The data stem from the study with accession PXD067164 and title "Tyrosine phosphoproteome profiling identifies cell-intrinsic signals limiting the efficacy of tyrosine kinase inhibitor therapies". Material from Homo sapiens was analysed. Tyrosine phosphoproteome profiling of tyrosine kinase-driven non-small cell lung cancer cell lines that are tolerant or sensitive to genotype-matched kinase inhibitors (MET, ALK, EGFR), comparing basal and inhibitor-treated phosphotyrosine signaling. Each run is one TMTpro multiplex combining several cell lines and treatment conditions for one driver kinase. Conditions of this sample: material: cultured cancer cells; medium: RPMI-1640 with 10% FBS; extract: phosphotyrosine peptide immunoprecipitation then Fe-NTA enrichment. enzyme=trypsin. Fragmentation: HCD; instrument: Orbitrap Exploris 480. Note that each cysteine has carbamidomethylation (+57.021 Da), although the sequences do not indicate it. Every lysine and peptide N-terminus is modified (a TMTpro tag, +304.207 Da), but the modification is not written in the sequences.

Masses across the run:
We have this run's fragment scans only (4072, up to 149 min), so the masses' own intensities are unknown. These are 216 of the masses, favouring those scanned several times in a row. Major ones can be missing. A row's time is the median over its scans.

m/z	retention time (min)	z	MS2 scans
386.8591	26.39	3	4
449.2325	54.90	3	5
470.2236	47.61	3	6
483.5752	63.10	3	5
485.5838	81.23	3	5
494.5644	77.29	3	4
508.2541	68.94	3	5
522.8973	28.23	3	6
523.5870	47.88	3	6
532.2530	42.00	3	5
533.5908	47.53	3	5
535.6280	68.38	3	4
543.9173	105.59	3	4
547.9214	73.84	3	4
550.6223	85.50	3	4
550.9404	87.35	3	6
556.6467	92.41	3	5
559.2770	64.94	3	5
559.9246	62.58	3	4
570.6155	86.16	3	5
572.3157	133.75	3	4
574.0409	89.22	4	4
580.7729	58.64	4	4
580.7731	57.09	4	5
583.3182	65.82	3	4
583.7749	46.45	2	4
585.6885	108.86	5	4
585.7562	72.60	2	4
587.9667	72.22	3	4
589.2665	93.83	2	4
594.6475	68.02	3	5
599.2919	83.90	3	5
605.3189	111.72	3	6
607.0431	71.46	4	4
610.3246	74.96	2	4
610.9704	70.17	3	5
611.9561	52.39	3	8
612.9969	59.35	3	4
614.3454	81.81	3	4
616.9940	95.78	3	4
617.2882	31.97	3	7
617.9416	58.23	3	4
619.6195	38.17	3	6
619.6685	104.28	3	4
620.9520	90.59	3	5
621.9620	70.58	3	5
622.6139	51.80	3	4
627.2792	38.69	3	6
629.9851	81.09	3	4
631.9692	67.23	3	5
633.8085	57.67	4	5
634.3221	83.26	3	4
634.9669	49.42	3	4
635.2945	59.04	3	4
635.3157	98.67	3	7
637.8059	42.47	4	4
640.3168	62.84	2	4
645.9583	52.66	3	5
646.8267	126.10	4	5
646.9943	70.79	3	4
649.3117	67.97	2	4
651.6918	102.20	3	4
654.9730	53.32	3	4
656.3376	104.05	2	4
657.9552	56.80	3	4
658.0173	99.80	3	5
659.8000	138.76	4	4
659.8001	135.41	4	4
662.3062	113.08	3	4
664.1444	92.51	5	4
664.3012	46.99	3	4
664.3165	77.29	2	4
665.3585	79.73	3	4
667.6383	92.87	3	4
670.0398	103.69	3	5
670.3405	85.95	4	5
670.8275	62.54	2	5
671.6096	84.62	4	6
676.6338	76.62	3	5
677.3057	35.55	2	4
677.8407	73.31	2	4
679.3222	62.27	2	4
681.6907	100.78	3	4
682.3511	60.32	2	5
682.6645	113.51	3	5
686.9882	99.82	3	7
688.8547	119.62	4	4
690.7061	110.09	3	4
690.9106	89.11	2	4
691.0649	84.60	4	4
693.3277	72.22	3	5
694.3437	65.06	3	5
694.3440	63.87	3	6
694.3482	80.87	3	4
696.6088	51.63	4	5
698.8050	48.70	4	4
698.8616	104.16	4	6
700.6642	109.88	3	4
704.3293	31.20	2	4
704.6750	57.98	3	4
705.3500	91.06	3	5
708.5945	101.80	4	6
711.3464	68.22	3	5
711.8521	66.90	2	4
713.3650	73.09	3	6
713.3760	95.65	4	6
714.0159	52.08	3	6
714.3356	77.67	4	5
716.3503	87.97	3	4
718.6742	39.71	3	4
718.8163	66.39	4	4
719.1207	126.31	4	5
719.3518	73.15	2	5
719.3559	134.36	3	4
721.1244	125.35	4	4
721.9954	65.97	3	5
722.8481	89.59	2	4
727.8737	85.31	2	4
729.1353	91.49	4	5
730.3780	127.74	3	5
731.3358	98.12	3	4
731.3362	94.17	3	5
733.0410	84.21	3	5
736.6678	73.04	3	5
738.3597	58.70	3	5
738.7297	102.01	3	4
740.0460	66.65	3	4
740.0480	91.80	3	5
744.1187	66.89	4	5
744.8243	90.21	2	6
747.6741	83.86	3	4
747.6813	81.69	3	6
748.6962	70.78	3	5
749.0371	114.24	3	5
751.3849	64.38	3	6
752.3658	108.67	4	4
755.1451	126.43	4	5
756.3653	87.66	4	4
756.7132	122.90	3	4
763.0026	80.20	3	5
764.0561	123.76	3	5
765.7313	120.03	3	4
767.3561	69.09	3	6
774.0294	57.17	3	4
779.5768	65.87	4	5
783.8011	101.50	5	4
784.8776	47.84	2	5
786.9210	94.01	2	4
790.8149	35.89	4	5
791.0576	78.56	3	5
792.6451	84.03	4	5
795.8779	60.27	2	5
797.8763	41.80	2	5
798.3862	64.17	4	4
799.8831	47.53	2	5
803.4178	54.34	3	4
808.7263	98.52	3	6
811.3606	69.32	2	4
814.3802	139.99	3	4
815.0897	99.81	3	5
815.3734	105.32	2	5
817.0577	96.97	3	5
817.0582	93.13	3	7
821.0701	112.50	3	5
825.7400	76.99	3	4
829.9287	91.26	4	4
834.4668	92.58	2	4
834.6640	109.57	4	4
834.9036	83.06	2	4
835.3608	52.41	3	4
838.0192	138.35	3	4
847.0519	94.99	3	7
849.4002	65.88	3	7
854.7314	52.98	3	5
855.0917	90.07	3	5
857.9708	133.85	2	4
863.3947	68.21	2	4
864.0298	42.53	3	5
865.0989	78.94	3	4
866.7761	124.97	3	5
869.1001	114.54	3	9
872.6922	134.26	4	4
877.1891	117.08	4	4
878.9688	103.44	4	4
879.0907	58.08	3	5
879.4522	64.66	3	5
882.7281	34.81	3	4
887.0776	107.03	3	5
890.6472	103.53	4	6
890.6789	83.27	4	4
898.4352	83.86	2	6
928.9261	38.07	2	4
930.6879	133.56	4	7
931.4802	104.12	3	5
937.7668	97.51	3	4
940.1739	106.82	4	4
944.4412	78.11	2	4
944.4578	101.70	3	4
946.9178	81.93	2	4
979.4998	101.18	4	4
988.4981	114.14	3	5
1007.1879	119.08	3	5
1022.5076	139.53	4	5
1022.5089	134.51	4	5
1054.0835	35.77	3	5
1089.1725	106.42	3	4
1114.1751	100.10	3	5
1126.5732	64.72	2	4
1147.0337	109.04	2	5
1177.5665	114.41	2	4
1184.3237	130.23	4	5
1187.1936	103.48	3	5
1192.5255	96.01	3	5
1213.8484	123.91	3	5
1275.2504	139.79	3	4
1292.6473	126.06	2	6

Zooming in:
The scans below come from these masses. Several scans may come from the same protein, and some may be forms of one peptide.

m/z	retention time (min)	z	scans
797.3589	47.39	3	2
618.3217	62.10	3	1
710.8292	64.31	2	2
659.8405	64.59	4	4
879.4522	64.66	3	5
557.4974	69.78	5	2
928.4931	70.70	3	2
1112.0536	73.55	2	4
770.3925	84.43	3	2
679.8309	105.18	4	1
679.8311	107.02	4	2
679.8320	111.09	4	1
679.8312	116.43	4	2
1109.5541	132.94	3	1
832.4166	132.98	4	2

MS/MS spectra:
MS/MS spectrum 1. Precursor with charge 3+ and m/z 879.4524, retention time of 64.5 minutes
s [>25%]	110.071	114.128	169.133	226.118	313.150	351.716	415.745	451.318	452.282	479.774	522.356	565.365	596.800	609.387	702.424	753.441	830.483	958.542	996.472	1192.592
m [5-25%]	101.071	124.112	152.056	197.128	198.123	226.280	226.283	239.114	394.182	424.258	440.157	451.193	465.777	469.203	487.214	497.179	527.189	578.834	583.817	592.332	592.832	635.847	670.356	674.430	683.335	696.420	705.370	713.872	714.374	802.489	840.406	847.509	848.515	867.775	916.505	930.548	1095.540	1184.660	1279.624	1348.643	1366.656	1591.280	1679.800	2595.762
Best match: FIHQQPQSSSPVY(+79.97)GSSAK
Confidence: 0.99
Not ruled out: none
Identified fragments: 101.071 imm. Q; 110.071 imm. H; 169.133 internal PV-CO; 197.128 internal PV; 198.123 internal QP-CO; 226.118 internal QP; 313.150 internal PQS; 351.716 b3++; 394.182 internal HQQ; 415.745 b4++; 440.157 internal PVY(+79.97); 451.318 y1; 452.282 b1; 479.774 b5++; 487.214 internal PQSSS; 497.179 internal PVY(+79.97)G; 522.356 y2; 527.189 internal SPVY(+79.97); 565.365 b2; 583.817 b7-NH3++; 592.332 b7++; 592.832 b7++ iso1; 596.800 y8++; 609.387 y3; 635.847 b8++; 670.356 b9-H2O++; 674.430 a3; 696.420 y4; 702.424 b3; 713.872 b10-H2O++; 714.374 b10-H2O++ iso1; 753.441 y5; 802.489 a4; 830.483 b4; 930.548 a5; 958.542 b5; 996.472 y6; 1095.540 y7; 1192.592 y8; 1279.624 y9; 1348.643 y10-H2O; 1366.656 y10

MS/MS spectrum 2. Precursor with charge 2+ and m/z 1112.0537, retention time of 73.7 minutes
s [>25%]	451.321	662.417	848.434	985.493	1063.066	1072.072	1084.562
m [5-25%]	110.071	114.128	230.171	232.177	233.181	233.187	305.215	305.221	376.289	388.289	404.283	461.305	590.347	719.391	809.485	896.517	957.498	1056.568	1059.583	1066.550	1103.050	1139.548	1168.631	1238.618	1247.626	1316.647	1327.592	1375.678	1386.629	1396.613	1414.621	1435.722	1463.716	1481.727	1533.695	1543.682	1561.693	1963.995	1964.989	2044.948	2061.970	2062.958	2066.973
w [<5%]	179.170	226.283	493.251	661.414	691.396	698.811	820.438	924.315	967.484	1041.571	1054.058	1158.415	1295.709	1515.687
Best match: VGEEEHVY(+79.97)SFPNK
Confidence: 0.98
Not ruled out: none
Identified fragments: 110.071 imm. H; 305.215 whole tag; 376.289 a1; 404.283 b1; 451.321 y1; 461.305 b2; 493.251 b6++; 590.347 b3; 662.417 y3; 691.396 a4; 698.811 b9-H2O++; 719.391 b4; 809.485 y4; 820.438 a5; 848.434 b5; 896.517 y5; 957.498 a6; 967.484 b6-H2O; 985.493 b6; 1056.568 a7; 1063.066 precursor-H3PO4++; 1066.550 b7-H2O; 1084.562 b7; 1103.050 precursor-H2O++; 1139.548 y6; 1238.618 y7; 1327.592 b8; 1375.678 y8; 1386.629 a9; 1396.613 b9-H2O; 1414.621 b9; 1533.695 a10; 1543.682 b10-H2O; 1561.693 b10

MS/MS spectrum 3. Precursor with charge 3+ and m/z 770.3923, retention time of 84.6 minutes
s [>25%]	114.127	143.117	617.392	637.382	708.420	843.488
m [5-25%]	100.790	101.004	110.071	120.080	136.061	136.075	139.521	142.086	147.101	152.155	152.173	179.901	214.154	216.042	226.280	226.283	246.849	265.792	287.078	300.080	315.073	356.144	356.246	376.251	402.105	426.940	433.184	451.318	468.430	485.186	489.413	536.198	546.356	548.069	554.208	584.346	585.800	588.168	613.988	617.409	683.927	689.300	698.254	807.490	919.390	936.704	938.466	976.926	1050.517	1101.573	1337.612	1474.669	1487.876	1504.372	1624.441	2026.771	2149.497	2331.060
Best match: LGAAPEEESAY(+79.97)VAGEK
Confidence: 0.95
Not ruled out: none
Identified fragments: 136.075 imm. Y; 216.042 imm. Y(ph); 356.144 internal PEE; 402.105 internal SAY(+79.97); 451.318 y1; 485.186 internal PEEE; 546.356 b3; 617.392 b4; 637.382 y3; 708.420 y4; 807.490 y5; 843.488 b6; 1050.517 y6; 1101.573 b8

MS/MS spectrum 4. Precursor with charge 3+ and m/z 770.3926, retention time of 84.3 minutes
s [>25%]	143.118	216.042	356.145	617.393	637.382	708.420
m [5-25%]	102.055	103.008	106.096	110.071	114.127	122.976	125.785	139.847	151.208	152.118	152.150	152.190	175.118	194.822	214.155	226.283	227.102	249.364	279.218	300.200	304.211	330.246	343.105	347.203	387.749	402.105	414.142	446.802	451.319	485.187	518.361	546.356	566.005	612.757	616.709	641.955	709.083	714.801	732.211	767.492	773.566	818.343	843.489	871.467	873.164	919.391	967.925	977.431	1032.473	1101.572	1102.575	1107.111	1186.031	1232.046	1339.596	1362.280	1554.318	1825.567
Same precursor as scan 3 and at about the same time. The peaks in common include scan 3's b3, b4, b6, b8, y1, y3 and y4.
Best match: LGAAPEEESAY(+79.97)VAGEK
Confidence: 0.80
Not ruled out: LGAAPEEES(+79.97)AYVAGEK [0.10]
The site of the modification is ambiguous.
Identified fragments (first sequence): 102.055 imm. E; 216.042 imm. Y(ph); 356.145 internal PEE; 402.105 internal SAY(+79.97); 414.142 internal AY(+79.97)V; 451.319 y1; 485.187 internal PEEE; 518.361 a3; 546.356 b3; 617.393 b4; 637.382 y3; 708.420 y4; 843.489 b6; 1101.572 b8; 1102.575 b8 iso1

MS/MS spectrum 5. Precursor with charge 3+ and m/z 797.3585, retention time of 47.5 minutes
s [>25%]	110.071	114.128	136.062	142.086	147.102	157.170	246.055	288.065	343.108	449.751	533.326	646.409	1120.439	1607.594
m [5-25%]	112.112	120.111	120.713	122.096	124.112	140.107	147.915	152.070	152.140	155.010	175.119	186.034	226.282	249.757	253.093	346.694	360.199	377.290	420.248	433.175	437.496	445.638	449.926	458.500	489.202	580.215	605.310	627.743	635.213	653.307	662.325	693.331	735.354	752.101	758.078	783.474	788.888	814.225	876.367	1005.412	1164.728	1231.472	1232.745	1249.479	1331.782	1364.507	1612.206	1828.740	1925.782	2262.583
Best match: DLIHDQDEDEEEEEGQR
Confidence: 0.99
Not ruled out: none
Identified fragments: 110.071 imm. H; 175.119 y1; 360.199 y3; 449.751 b5++; 533.326 b2; 646.409 b3; 693.331 b9++; 783.474 b4; 876.367 y7; 1005.412 y8; 1120.439 y9; 1231.472 y10-H2O; 1249.479 y10; 1364.507 y11; 1607.594 y13

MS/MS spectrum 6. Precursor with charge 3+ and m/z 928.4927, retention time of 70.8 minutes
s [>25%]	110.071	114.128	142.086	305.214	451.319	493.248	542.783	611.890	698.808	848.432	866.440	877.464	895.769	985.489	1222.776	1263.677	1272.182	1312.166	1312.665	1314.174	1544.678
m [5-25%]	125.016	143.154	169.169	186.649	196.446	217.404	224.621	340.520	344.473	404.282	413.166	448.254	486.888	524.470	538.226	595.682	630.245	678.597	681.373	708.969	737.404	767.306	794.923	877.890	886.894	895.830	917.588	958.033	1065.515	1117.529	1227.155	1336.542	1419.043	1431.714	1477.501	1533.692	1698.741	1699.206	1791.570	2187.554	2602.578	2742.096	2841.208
Against scan 2, this peptide measures about 560.36 Da heavier. Recurring here: scan 2's b1, b5, b6, b6++ and y1. Moved by the same mass: scan 2's y3 to 1222.776 (y5 here).
Best match: VGEEEHVY(+79.97)SFPNKQK
Confidence: 0.98
Not ruled out: none
Identified fragments: 110.071 imm. H; 305.214 whole tag; 404.282 b1; 451.319 y1; 493.248 b6++; 542.783 b7++; 611.890 y5++; 698.808 b9-H2O++; 848.432 b5; 877.890 b12-H2O++; 886.894 b12++; 895.830 precursor-H3PO4+++; 985.489 b6; 1222.776 y5

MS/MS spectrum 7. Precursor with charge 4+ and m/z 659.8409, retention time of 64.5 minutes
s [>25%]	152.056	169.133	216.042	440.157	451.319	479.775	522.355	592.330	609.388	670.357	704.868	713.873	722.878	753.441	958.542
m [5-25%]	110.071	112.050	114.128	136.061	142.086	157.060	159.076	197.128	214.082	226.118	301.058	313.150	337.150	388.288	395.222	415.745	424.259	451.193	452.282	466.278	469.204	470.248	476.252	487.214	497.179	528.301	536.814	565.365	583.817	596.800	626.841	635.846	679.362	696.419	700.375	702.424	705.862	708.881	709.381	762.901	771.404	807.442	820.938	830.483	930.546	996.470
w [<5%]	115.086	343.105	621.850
The same neutral mass as scan 1, in a different charge state and at about the same time. The peaks in common include that scan's b8++, y1, y2, y3, y4, y5, y6 and y8++.
Best match: FIHQQPQSSSPVY(+79.97)GSSAK
Confidence: 0.99
Not ruled out: none
Identified fragments: 110.071 imm. H; 159.076 internal SA; 169.133 internal PV-CO; 197.128 internal PV; 216.042 imm. Y(ph); 226.118 internal QP; 301.058 internal Y(+79.97)G; 313.150 internal PQS; 343.105 internal VY(+79.97); 415.745 b4++; 440.157 internal PVY(+79.97); 451.319 y1; 452.282 b1; 479.775 b5++; 487.214 internal PQSSS; 497.179 internal PVY(+79.97)G; 522.355 y2; 528.301 b6++; 565.365 b2; 583.817 b7-NH3++; 592.330 b7++; 596.800 y8++; 609.388 y3; 626.841 b8-H2O++; 635.846 b8++; 670.357 b9-H2O++; 679.362 b9++; 696.419 y4; 702.424 b3; 713.873 b10-H2O++; 722.878 b10++; 753.441 y5; 771.404 b11++; 820.938 b12++; 830.483 b4; 930.546 a5; 958.542 b5; 996.470 y6

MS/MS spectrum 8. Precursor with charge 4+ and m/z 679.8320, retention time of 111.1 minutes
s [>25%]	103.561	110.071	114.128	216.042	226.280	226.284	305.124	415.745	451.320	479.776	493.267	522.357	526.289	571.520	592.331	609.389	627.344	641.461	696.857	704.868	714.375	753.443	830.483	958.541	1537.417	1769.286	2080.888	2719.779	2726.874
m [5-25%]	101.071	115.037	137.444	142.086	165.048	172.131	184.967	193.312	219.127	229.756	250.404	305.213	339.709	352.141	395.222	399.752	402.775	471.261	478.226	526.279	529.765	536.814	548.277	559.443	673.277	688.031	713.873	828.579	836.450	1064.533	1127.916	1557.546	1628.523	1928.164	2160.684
Compared with scan 1, the neutral mass is about 79.96 Da heavier. Recurring here: that scan's b4++, b5, b5++, b7++, y1, y2, y3 and y5.
Best match: FIHQQPQSSS(+79.97)PVY(+79.97)GSSAK
Confidence: 0.65
Not ruled out: FIHQQPQSS(+79.97)SPVY(+79.97)GSSAK [0.20]; FIHQQPQS(+79.97)SSPVY(+79.97)GSSAK [0.10]
The site of the modification is ambiguous.
Identified fragments (first sequence): 101.071 imm. Q; 110.071 imm. H; 216.042 imm. Y(ph); 305.213 whole tag; 339.709 y4-H2O++; 415.745 b4++; 451.320 y1; 471.261 b5-NH3++; 479.776 b5++; 522.357 y2; 548.277 y7++; 592.331 b7++; 609.389 y3; 713.873 b10-H3PO4++; 753.443 y5; 830.483 b4; 958.541 b5

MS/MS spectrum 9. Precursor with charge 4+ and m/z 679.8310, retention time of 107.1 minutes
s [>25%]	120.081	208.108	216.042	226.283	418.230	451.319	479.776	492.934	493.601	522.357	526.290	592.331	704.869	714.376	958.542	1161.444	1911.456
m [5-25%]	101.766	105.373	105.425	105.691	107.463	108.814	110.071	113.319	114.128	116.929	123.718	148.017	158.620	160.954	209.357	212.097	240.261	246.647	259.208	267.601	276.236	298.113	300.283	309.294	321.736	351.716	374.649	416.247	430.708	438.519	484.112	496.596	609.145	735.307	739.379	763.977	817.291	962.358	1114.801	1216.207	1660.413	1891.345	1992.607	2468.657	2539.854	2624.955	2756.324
Best match: FIHQQPQSSS(+79.97)PVY(+79.97)GSSAK
Confidence: 0.25
Not ruled out: FIHQQPQSSSPVY(+79.97)GS(+79.97)SAK [0.25]; FIHQQPQSSSPVY(+79.97)GSS(+79.97)AK [0.20]; FIHQQPQSS(+79.97)SPVY(+79.97)GSSAK [0.05]
The site of the modification is ambiguous.
Identified fragments (first sequence): 110.071 imm. H; 120.081 imm. F; 216.042 imm. Y(ph); 351.716 b3++; 451.319 y1; 479.776 b5++; 522.357 y2; 592.331 b7++; 958.542 b5

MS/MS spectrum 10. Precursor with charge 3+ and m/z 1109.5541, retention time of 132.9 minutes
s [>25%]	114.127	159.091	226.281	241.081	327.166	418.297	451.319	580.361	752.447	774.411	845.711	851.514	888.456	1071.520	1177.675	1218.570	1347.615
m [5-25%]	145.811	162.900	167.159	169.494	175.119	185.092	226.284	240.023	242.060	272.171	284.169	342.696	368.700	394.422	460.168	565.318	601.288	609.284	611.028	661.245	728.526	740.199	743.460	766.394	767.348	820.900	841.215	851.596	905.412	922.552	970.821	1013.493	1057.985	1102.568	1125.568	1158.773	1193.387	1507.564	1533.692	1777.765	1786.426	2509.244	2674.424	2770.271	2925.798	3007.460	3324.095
Best match: Y(+79.97)ILNGGSEEWEDLTSAPSAAVTAEK
Confidence: 0.95
Not ruled out: none
Identified fragments: 159.091 imm. W; 327.166 internal APSA; 451.319 y1; 580.361 y2; 752.447 y4; 774.411 b3; 851.514 y5; 888.456 b4; 922.552 y6; 1071.520 b7-H2O; 1177.675 y9; 1218.570 b8; 1347.615 b9; 1533.692 b10; 1777.765 b12

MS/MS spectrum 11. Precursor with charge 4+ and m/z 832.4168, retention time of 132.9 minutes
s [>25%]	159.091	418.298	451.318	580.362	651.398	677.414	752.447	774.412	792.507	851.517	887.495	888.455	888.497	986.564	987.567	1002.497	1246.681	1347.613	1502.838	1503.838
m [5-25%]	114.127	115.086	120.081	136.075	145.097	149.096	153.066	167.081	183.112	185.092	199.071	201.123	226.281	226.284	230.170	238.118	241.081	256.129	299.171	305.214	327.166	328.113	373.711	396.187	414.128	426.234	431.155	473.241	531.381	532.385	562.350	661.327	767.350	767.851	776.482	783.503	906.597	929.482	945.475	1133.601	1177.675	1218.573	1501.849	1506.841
Same neutral mass as scan 10, in a different charge state and at about the same time. The peaks in common include that scan's b4, b8, b9, y1, y2, y4, y5 and y9.
Best match: Y(+79.97)ILNGGSEEWEDLTSAPSAAVTAEK
Confidence: 0.99
Not ruled out: none
Identified fragments: 136.075 imm. Y; 159.091 imm. W; 238.118 internal SAP-H2O; 256.129 internal SAP; 305.214 whole tag; 327.166 internal APSA; 426.234 internal PSAAV; 431.155 internal WED; 451.318 y1; 562.350 y2-H2O; 580.362 y2; 651.398 y3; 661.327 b2; 752.447 y4; 774.412 b3; 851.517 y5; 888.455 b4; 945.475 b5; 1002.497 b6; 1177.675 y9; 1218.573 b8; 1347.613 b9

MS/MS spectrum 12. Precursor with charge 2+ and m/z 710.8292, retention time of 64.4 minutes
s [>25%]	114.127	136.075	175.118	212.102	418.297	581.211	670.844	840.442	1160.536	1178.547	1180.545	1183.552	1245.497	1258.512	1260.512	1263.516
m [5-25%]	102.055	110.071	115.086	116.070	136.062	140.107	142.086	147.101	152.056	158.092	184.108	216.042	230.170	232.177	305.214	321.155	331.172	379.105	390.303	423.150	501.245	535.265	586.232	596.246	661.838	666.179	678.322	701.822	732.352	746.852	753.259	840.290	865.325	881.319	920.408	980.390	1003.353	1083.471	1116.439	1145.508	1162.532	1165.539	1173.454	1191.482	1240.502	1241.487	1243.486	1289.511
Best match: IYSGDY(+79.97)YR
Confidence: 0.98
Not ruled out: none
Identified fragments: 136.075 imm. Y; 158.092 y1-NH3; 175.118 y1; 216.042 imm. Y(ph); 305.214 whole tag; 321.155 y2-NH3; 390.303 a1; 418.297 b1; 423.150 internal YSGD; 581.211 y3; 661.838 precursor-H3PO4++; 701.822 precursor-H2O++; 753.259 y5; 840.290 y6; 840.442 b5; 1003.353 y7; 1083.471 b6

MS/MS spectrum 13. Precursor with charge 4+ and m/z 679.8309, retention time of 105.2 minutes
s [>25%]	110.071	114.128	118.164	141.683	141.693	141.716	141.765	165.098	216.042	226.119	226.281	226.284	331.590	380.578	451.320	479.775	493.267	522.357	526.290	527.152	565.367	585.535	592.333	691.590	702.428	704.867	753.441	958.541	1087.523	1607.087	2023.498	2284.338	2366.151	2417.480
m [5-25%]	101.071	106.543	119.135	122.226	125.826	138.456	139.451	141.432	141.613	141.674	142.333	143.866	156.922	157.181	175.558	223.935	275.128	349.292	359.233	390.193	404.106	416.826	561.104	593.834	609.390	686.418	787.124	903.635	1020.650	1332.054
Against scan 1, the neutral mass is about 79.96 Da heavier. Shared peaks include that scan's b3, b5, b5++, b7++, y1, y2, y3 and y5.
Best match: FIHQQPQSSS(+79.97)PVY(+79.97)GSSAK
Confidence: 0.60
Not ruled out: FIHQQPQSS(+79.97)SPVY(+79.97)GSSAK [0.15]; FIHQQPQS(+79.97)SSPVY(+79.97)GSSAK [0.10]
The site of the modification is ambiguous.
Identified fragments (first sequence): 101.071 imm. Q; 110.071 imm. H; 216.042 imm. Y(ph); 451.320 y1; 479.775 b5++; 522.357 y2; 565.367 b2; 592.333 b7++; 609.390 y3; 702.428 b3; 753.441 y5; 958.541 b5

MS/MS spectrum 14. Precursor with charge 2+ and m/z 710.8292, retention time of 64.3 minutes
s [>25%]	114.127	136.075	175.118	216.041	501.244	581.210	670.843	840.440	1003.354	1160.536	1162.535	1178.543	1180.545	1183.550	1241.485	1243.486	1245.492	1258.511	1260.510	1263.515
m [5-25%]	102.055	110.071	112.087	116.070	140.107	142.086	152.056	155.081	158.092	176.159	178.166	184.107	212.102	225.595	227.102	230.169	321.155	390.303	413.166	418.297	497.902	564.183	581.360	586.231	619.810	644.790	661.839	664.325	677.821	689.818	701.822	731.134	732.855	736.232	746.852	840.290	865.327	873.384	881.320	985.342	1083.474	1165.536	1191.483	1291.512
The same precursor as scan 12 and at about the same time. Shared peaks include that scan's b1, b5, b6, y1, y3, y6 and y7.
Best match: IYSGDY(+79.97)YR
Confidence: 0.90
Not ruled out: none
Identified fragments: 112.087 imm. R-NH3; 136.075 imm. Y; 158.092 y1-NH3; 175.118 y1; 216.041 imm. Y(ph); 321.155 y2-NH3; 390.303 a1; 418.297 b1; 564.183 y3-NH3; 581.210 y3; 581.360 b2; 661.839 precursor-H3PO4++; 701.822 precursor-H2O++; 736.232 y5-NH3; 840.290 y6; 840.440 b5; 985.342 y7-H2O; 1003.354 y7; 1083.474 b6

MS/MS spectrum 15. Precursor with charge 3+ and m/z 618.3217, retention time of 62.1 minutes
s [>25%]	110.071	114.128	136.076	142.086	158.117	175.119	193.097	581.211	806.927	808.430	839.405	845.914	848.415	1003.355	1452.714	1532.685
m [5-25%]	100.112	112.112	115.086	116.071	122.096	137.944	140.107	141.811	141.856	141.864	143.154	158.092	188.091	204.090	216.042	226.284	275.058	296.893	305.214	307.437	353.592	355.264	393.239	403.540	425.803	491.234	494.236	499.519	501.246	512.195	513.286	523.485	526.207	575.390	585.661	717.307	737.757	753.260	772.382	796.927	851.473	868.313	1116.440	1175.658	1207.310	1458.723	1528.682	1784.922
Against scan 12, this peptide measures about 432.30 Da heavier. The peaks in common include that scan's y1, y3, y5 and y7.
Best match: KIYSGDYY(+79.97)R
Confidence: 0.60
Not ruled out: KIYSGDY(+79.97)YR [0.40]
The site of the modification is ambiguous.
Identified fragments (first sequence): 136.076 imm. Y; 158.092 y1-NH3; 175.119 y1; 216.042 imm. Y(ph); 305.214 whole tag; 425.803 b2++; 581.211 y3; 585.661 precursor-H3PO4+++; 753.260 y5; 1003.355 y7; 1116.440 y8

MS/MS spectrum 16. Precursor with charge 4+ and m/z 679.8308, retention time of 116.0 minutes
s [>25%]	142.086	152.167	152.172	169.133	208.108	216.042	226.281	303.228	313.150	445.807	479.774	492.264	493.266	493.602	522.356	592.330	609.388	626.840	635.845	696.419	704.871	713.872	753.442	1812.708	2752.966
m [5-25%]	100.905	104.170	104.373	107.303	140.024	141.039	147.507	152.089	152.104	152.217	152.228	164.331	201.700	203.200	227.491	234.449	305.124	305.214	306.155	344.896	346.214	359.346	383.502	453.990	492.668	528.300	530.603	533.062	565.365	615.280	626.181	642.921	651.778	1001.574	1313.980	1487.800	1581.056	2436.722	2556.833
Relative to scan 1, this peptide measures about 79.96 Da heavier. Recurring here: scan 1's b2, b5++, b7++, b8++, y2, y3, y4 and y5.
Best match: FIHQQPQSSS(+79.97)PVY(+79.97)GSSAK
Confidence: 0.75
Not ruled out: FIHQQPQSS(+79.97)SPVY(+79.97)GSSAK [0.15]; FIHQQPQS(+79.97)SSPVY(+79.97)GSSAK [0.10]
The site of the modification is ambiguous.
Identified fragments (first sequence): 216.042 imm. Y(ph); 305.214 whole tag; 313.150 internal PQS; 479.774 b5++; 522.356 y2; 528.300 b6++; 565.365 b2; 592.330 b7++; 609.388 y3; 626.840 b8-H2O++; 635.845 b8++; 696.419 y4; 713.872 b10-H3PO4++; 753.442 y5

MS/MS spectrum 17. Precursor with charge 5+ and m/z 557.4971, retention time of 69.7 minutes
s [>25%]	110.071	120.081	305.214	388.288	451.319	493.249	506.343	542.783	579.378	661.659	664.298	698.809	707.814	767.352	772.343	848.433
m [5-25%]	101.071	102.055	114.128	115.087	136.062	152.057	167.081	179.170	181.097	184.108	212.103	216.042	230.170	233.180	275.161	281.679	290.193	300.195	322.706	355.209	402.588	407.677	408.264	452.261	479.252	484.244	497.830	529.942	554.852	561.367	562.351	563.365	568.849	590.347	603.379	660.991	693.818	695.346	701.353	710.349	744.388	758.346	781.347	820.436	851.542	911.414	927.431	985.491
Same neutral mass as scan 6, at another charge. Shared peaks include scan 6's b5, b6, b6++, b7++ and y1.
Best match: VGEEEHVY(+79.97)SFPNKQK
Confidence: 0.99
Not ruled out: none
Identified fragments: 101.071 imm. Q; 102.055 imm. E; 110.071 imm. H; 120.081 imm. F; 184.108 internal PN-CO; 212.103 internal PN; 216.042 imm. Y(ph); 281.679 y2-NH3++; 290.193 y2++; 305.214 whole tag; 408.264 y5+++; 451.319 y1; 484.244 b6-H2O++; 493.249 b6++; 497.830 y3-NH3++; 506.343 y3++; 542.783 b7++; 554.852 y4-NH3++; 561.367 y2-H2O; 562.351 a3; 563.365 y4++; 579.378 y2; 590.347 b3; 603.379 y5-NH3++; 664.298 b8++; 698.809 b9-H2O++; 707.814 b9++; 772.343 b10-H2O++; 781.347 b10++; 820.436 a5; 848.433 b5; 985.491 b6

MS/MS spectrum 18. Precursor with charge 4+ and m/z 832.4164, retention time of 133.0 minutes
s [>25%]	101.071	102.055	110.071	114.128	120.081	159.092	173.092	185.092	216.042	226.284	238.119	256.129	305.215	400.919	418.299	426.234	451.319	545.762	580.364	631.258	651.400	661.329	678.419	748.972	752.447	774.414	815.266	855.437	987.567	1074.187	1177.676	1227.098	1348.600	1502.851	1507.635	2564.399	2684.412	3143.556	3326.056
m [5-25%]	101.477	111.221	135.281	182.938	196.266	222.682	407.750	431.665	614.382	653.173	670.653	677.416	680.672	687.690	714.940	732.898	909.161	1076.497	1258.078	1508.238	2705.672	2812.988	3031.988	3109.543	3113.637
The same precursor as scan 11 and at about the same time. The peaks in common include that scan's b2, b3, y1, y2, y3, y4 and y9.
Best match: Y(+79.97)ILNGGSEEWEDLTSAPSAAVTAEK
Confidence: 0.90
Not ruled out: none
Identified fragments: 102.055 imm. E; 159.092 imm. W; 216.042 imm. Y(ph); 238.119 internal SAP-H2O; 256.129 internal SAP; 305.215 whole tag; 426.234 internal PSAAV; 451.319 y1; 580.364 y2; 651.400 y3; 661.329 b2; 752.447 y4; 774.414 b3; 1177.676 y9

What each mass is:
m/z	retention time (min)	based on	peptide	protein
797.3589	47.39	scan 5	DLIHDQDEDEEEEEGQR	NSFL1C
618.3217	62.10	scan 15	KIYSGDYY(+79.97)R (site uncertain)	MERTK (or a close relative)
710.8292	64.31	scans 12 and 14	IYSGDY(+79.97)YR	MERTK (or a close relative)
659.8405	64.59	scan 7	FIHQQPQSSSPVY(+79.97)GSSAK	PXN
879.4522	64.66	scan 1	FIHQQPQSSSPVY(+79.97)GSSAK	PXN
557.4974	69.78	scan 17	VGEEEHVY(+79.97)SFPNKQK	PXN
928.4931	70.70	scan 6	VGEEEHVY(+79.97)SFPNKQK	PXN
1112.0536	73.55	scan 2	VGEEEHVY(+79.97)SFPNK	PXN
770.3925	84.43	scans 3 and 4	LGAAPEEESAY(+79.97)VAGEK	NSFL1C
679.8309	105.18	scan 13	FIHQQPQSSS(+79.97)PVY(+79.97)GSSAK (site uncertain)	PXN
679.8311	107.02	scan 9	FIHQQPQSSS(+79.97)PVY(+79.97)GSSAK (only a guess)	PXN, if the peptide is right
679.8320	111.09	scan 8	FIHQQPQSSS(+79.97)PVY(+79.97)GSSAK (site uncertain)	PXN
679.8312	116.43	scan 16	FIHQQPQSSS(+79.97)PVY(+79.97)GSSAK (site uncertain)	PXN
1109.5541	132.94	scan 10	Y(+79.97)ILNGGSEEWEDLTSAPSAAVTAEK	MERTK
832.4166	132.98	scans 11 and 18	Y(+79.97)ILNGGSEEWEDLTSAPSAAVTAEK	MERTK

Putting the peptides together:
- Scans 1, 2, 6, 7, 8, 13, 16 and 17: 3 peptides of Paxillin (PXN, P49023). These scans cover residues 76-93 and 111-125 of its 591 residues. Scan 9 may belong here too.
- Scans 3, 4 and 5: 2 peptides of NSFL1 cofactor p47 (NSFL1C, Q9UNZ2). These scans cover residues 77-93 and 157-172 of its 370 residues.
- Scans 10, 11, 12, 14, 15 and 18: 3 peptides of Tyrosine-protein kinase Mer (MERTK, Q12866). These scans cover residues 747-755 and 929-953 of its 999 residues. 2 of the peptides could also come from a close relative.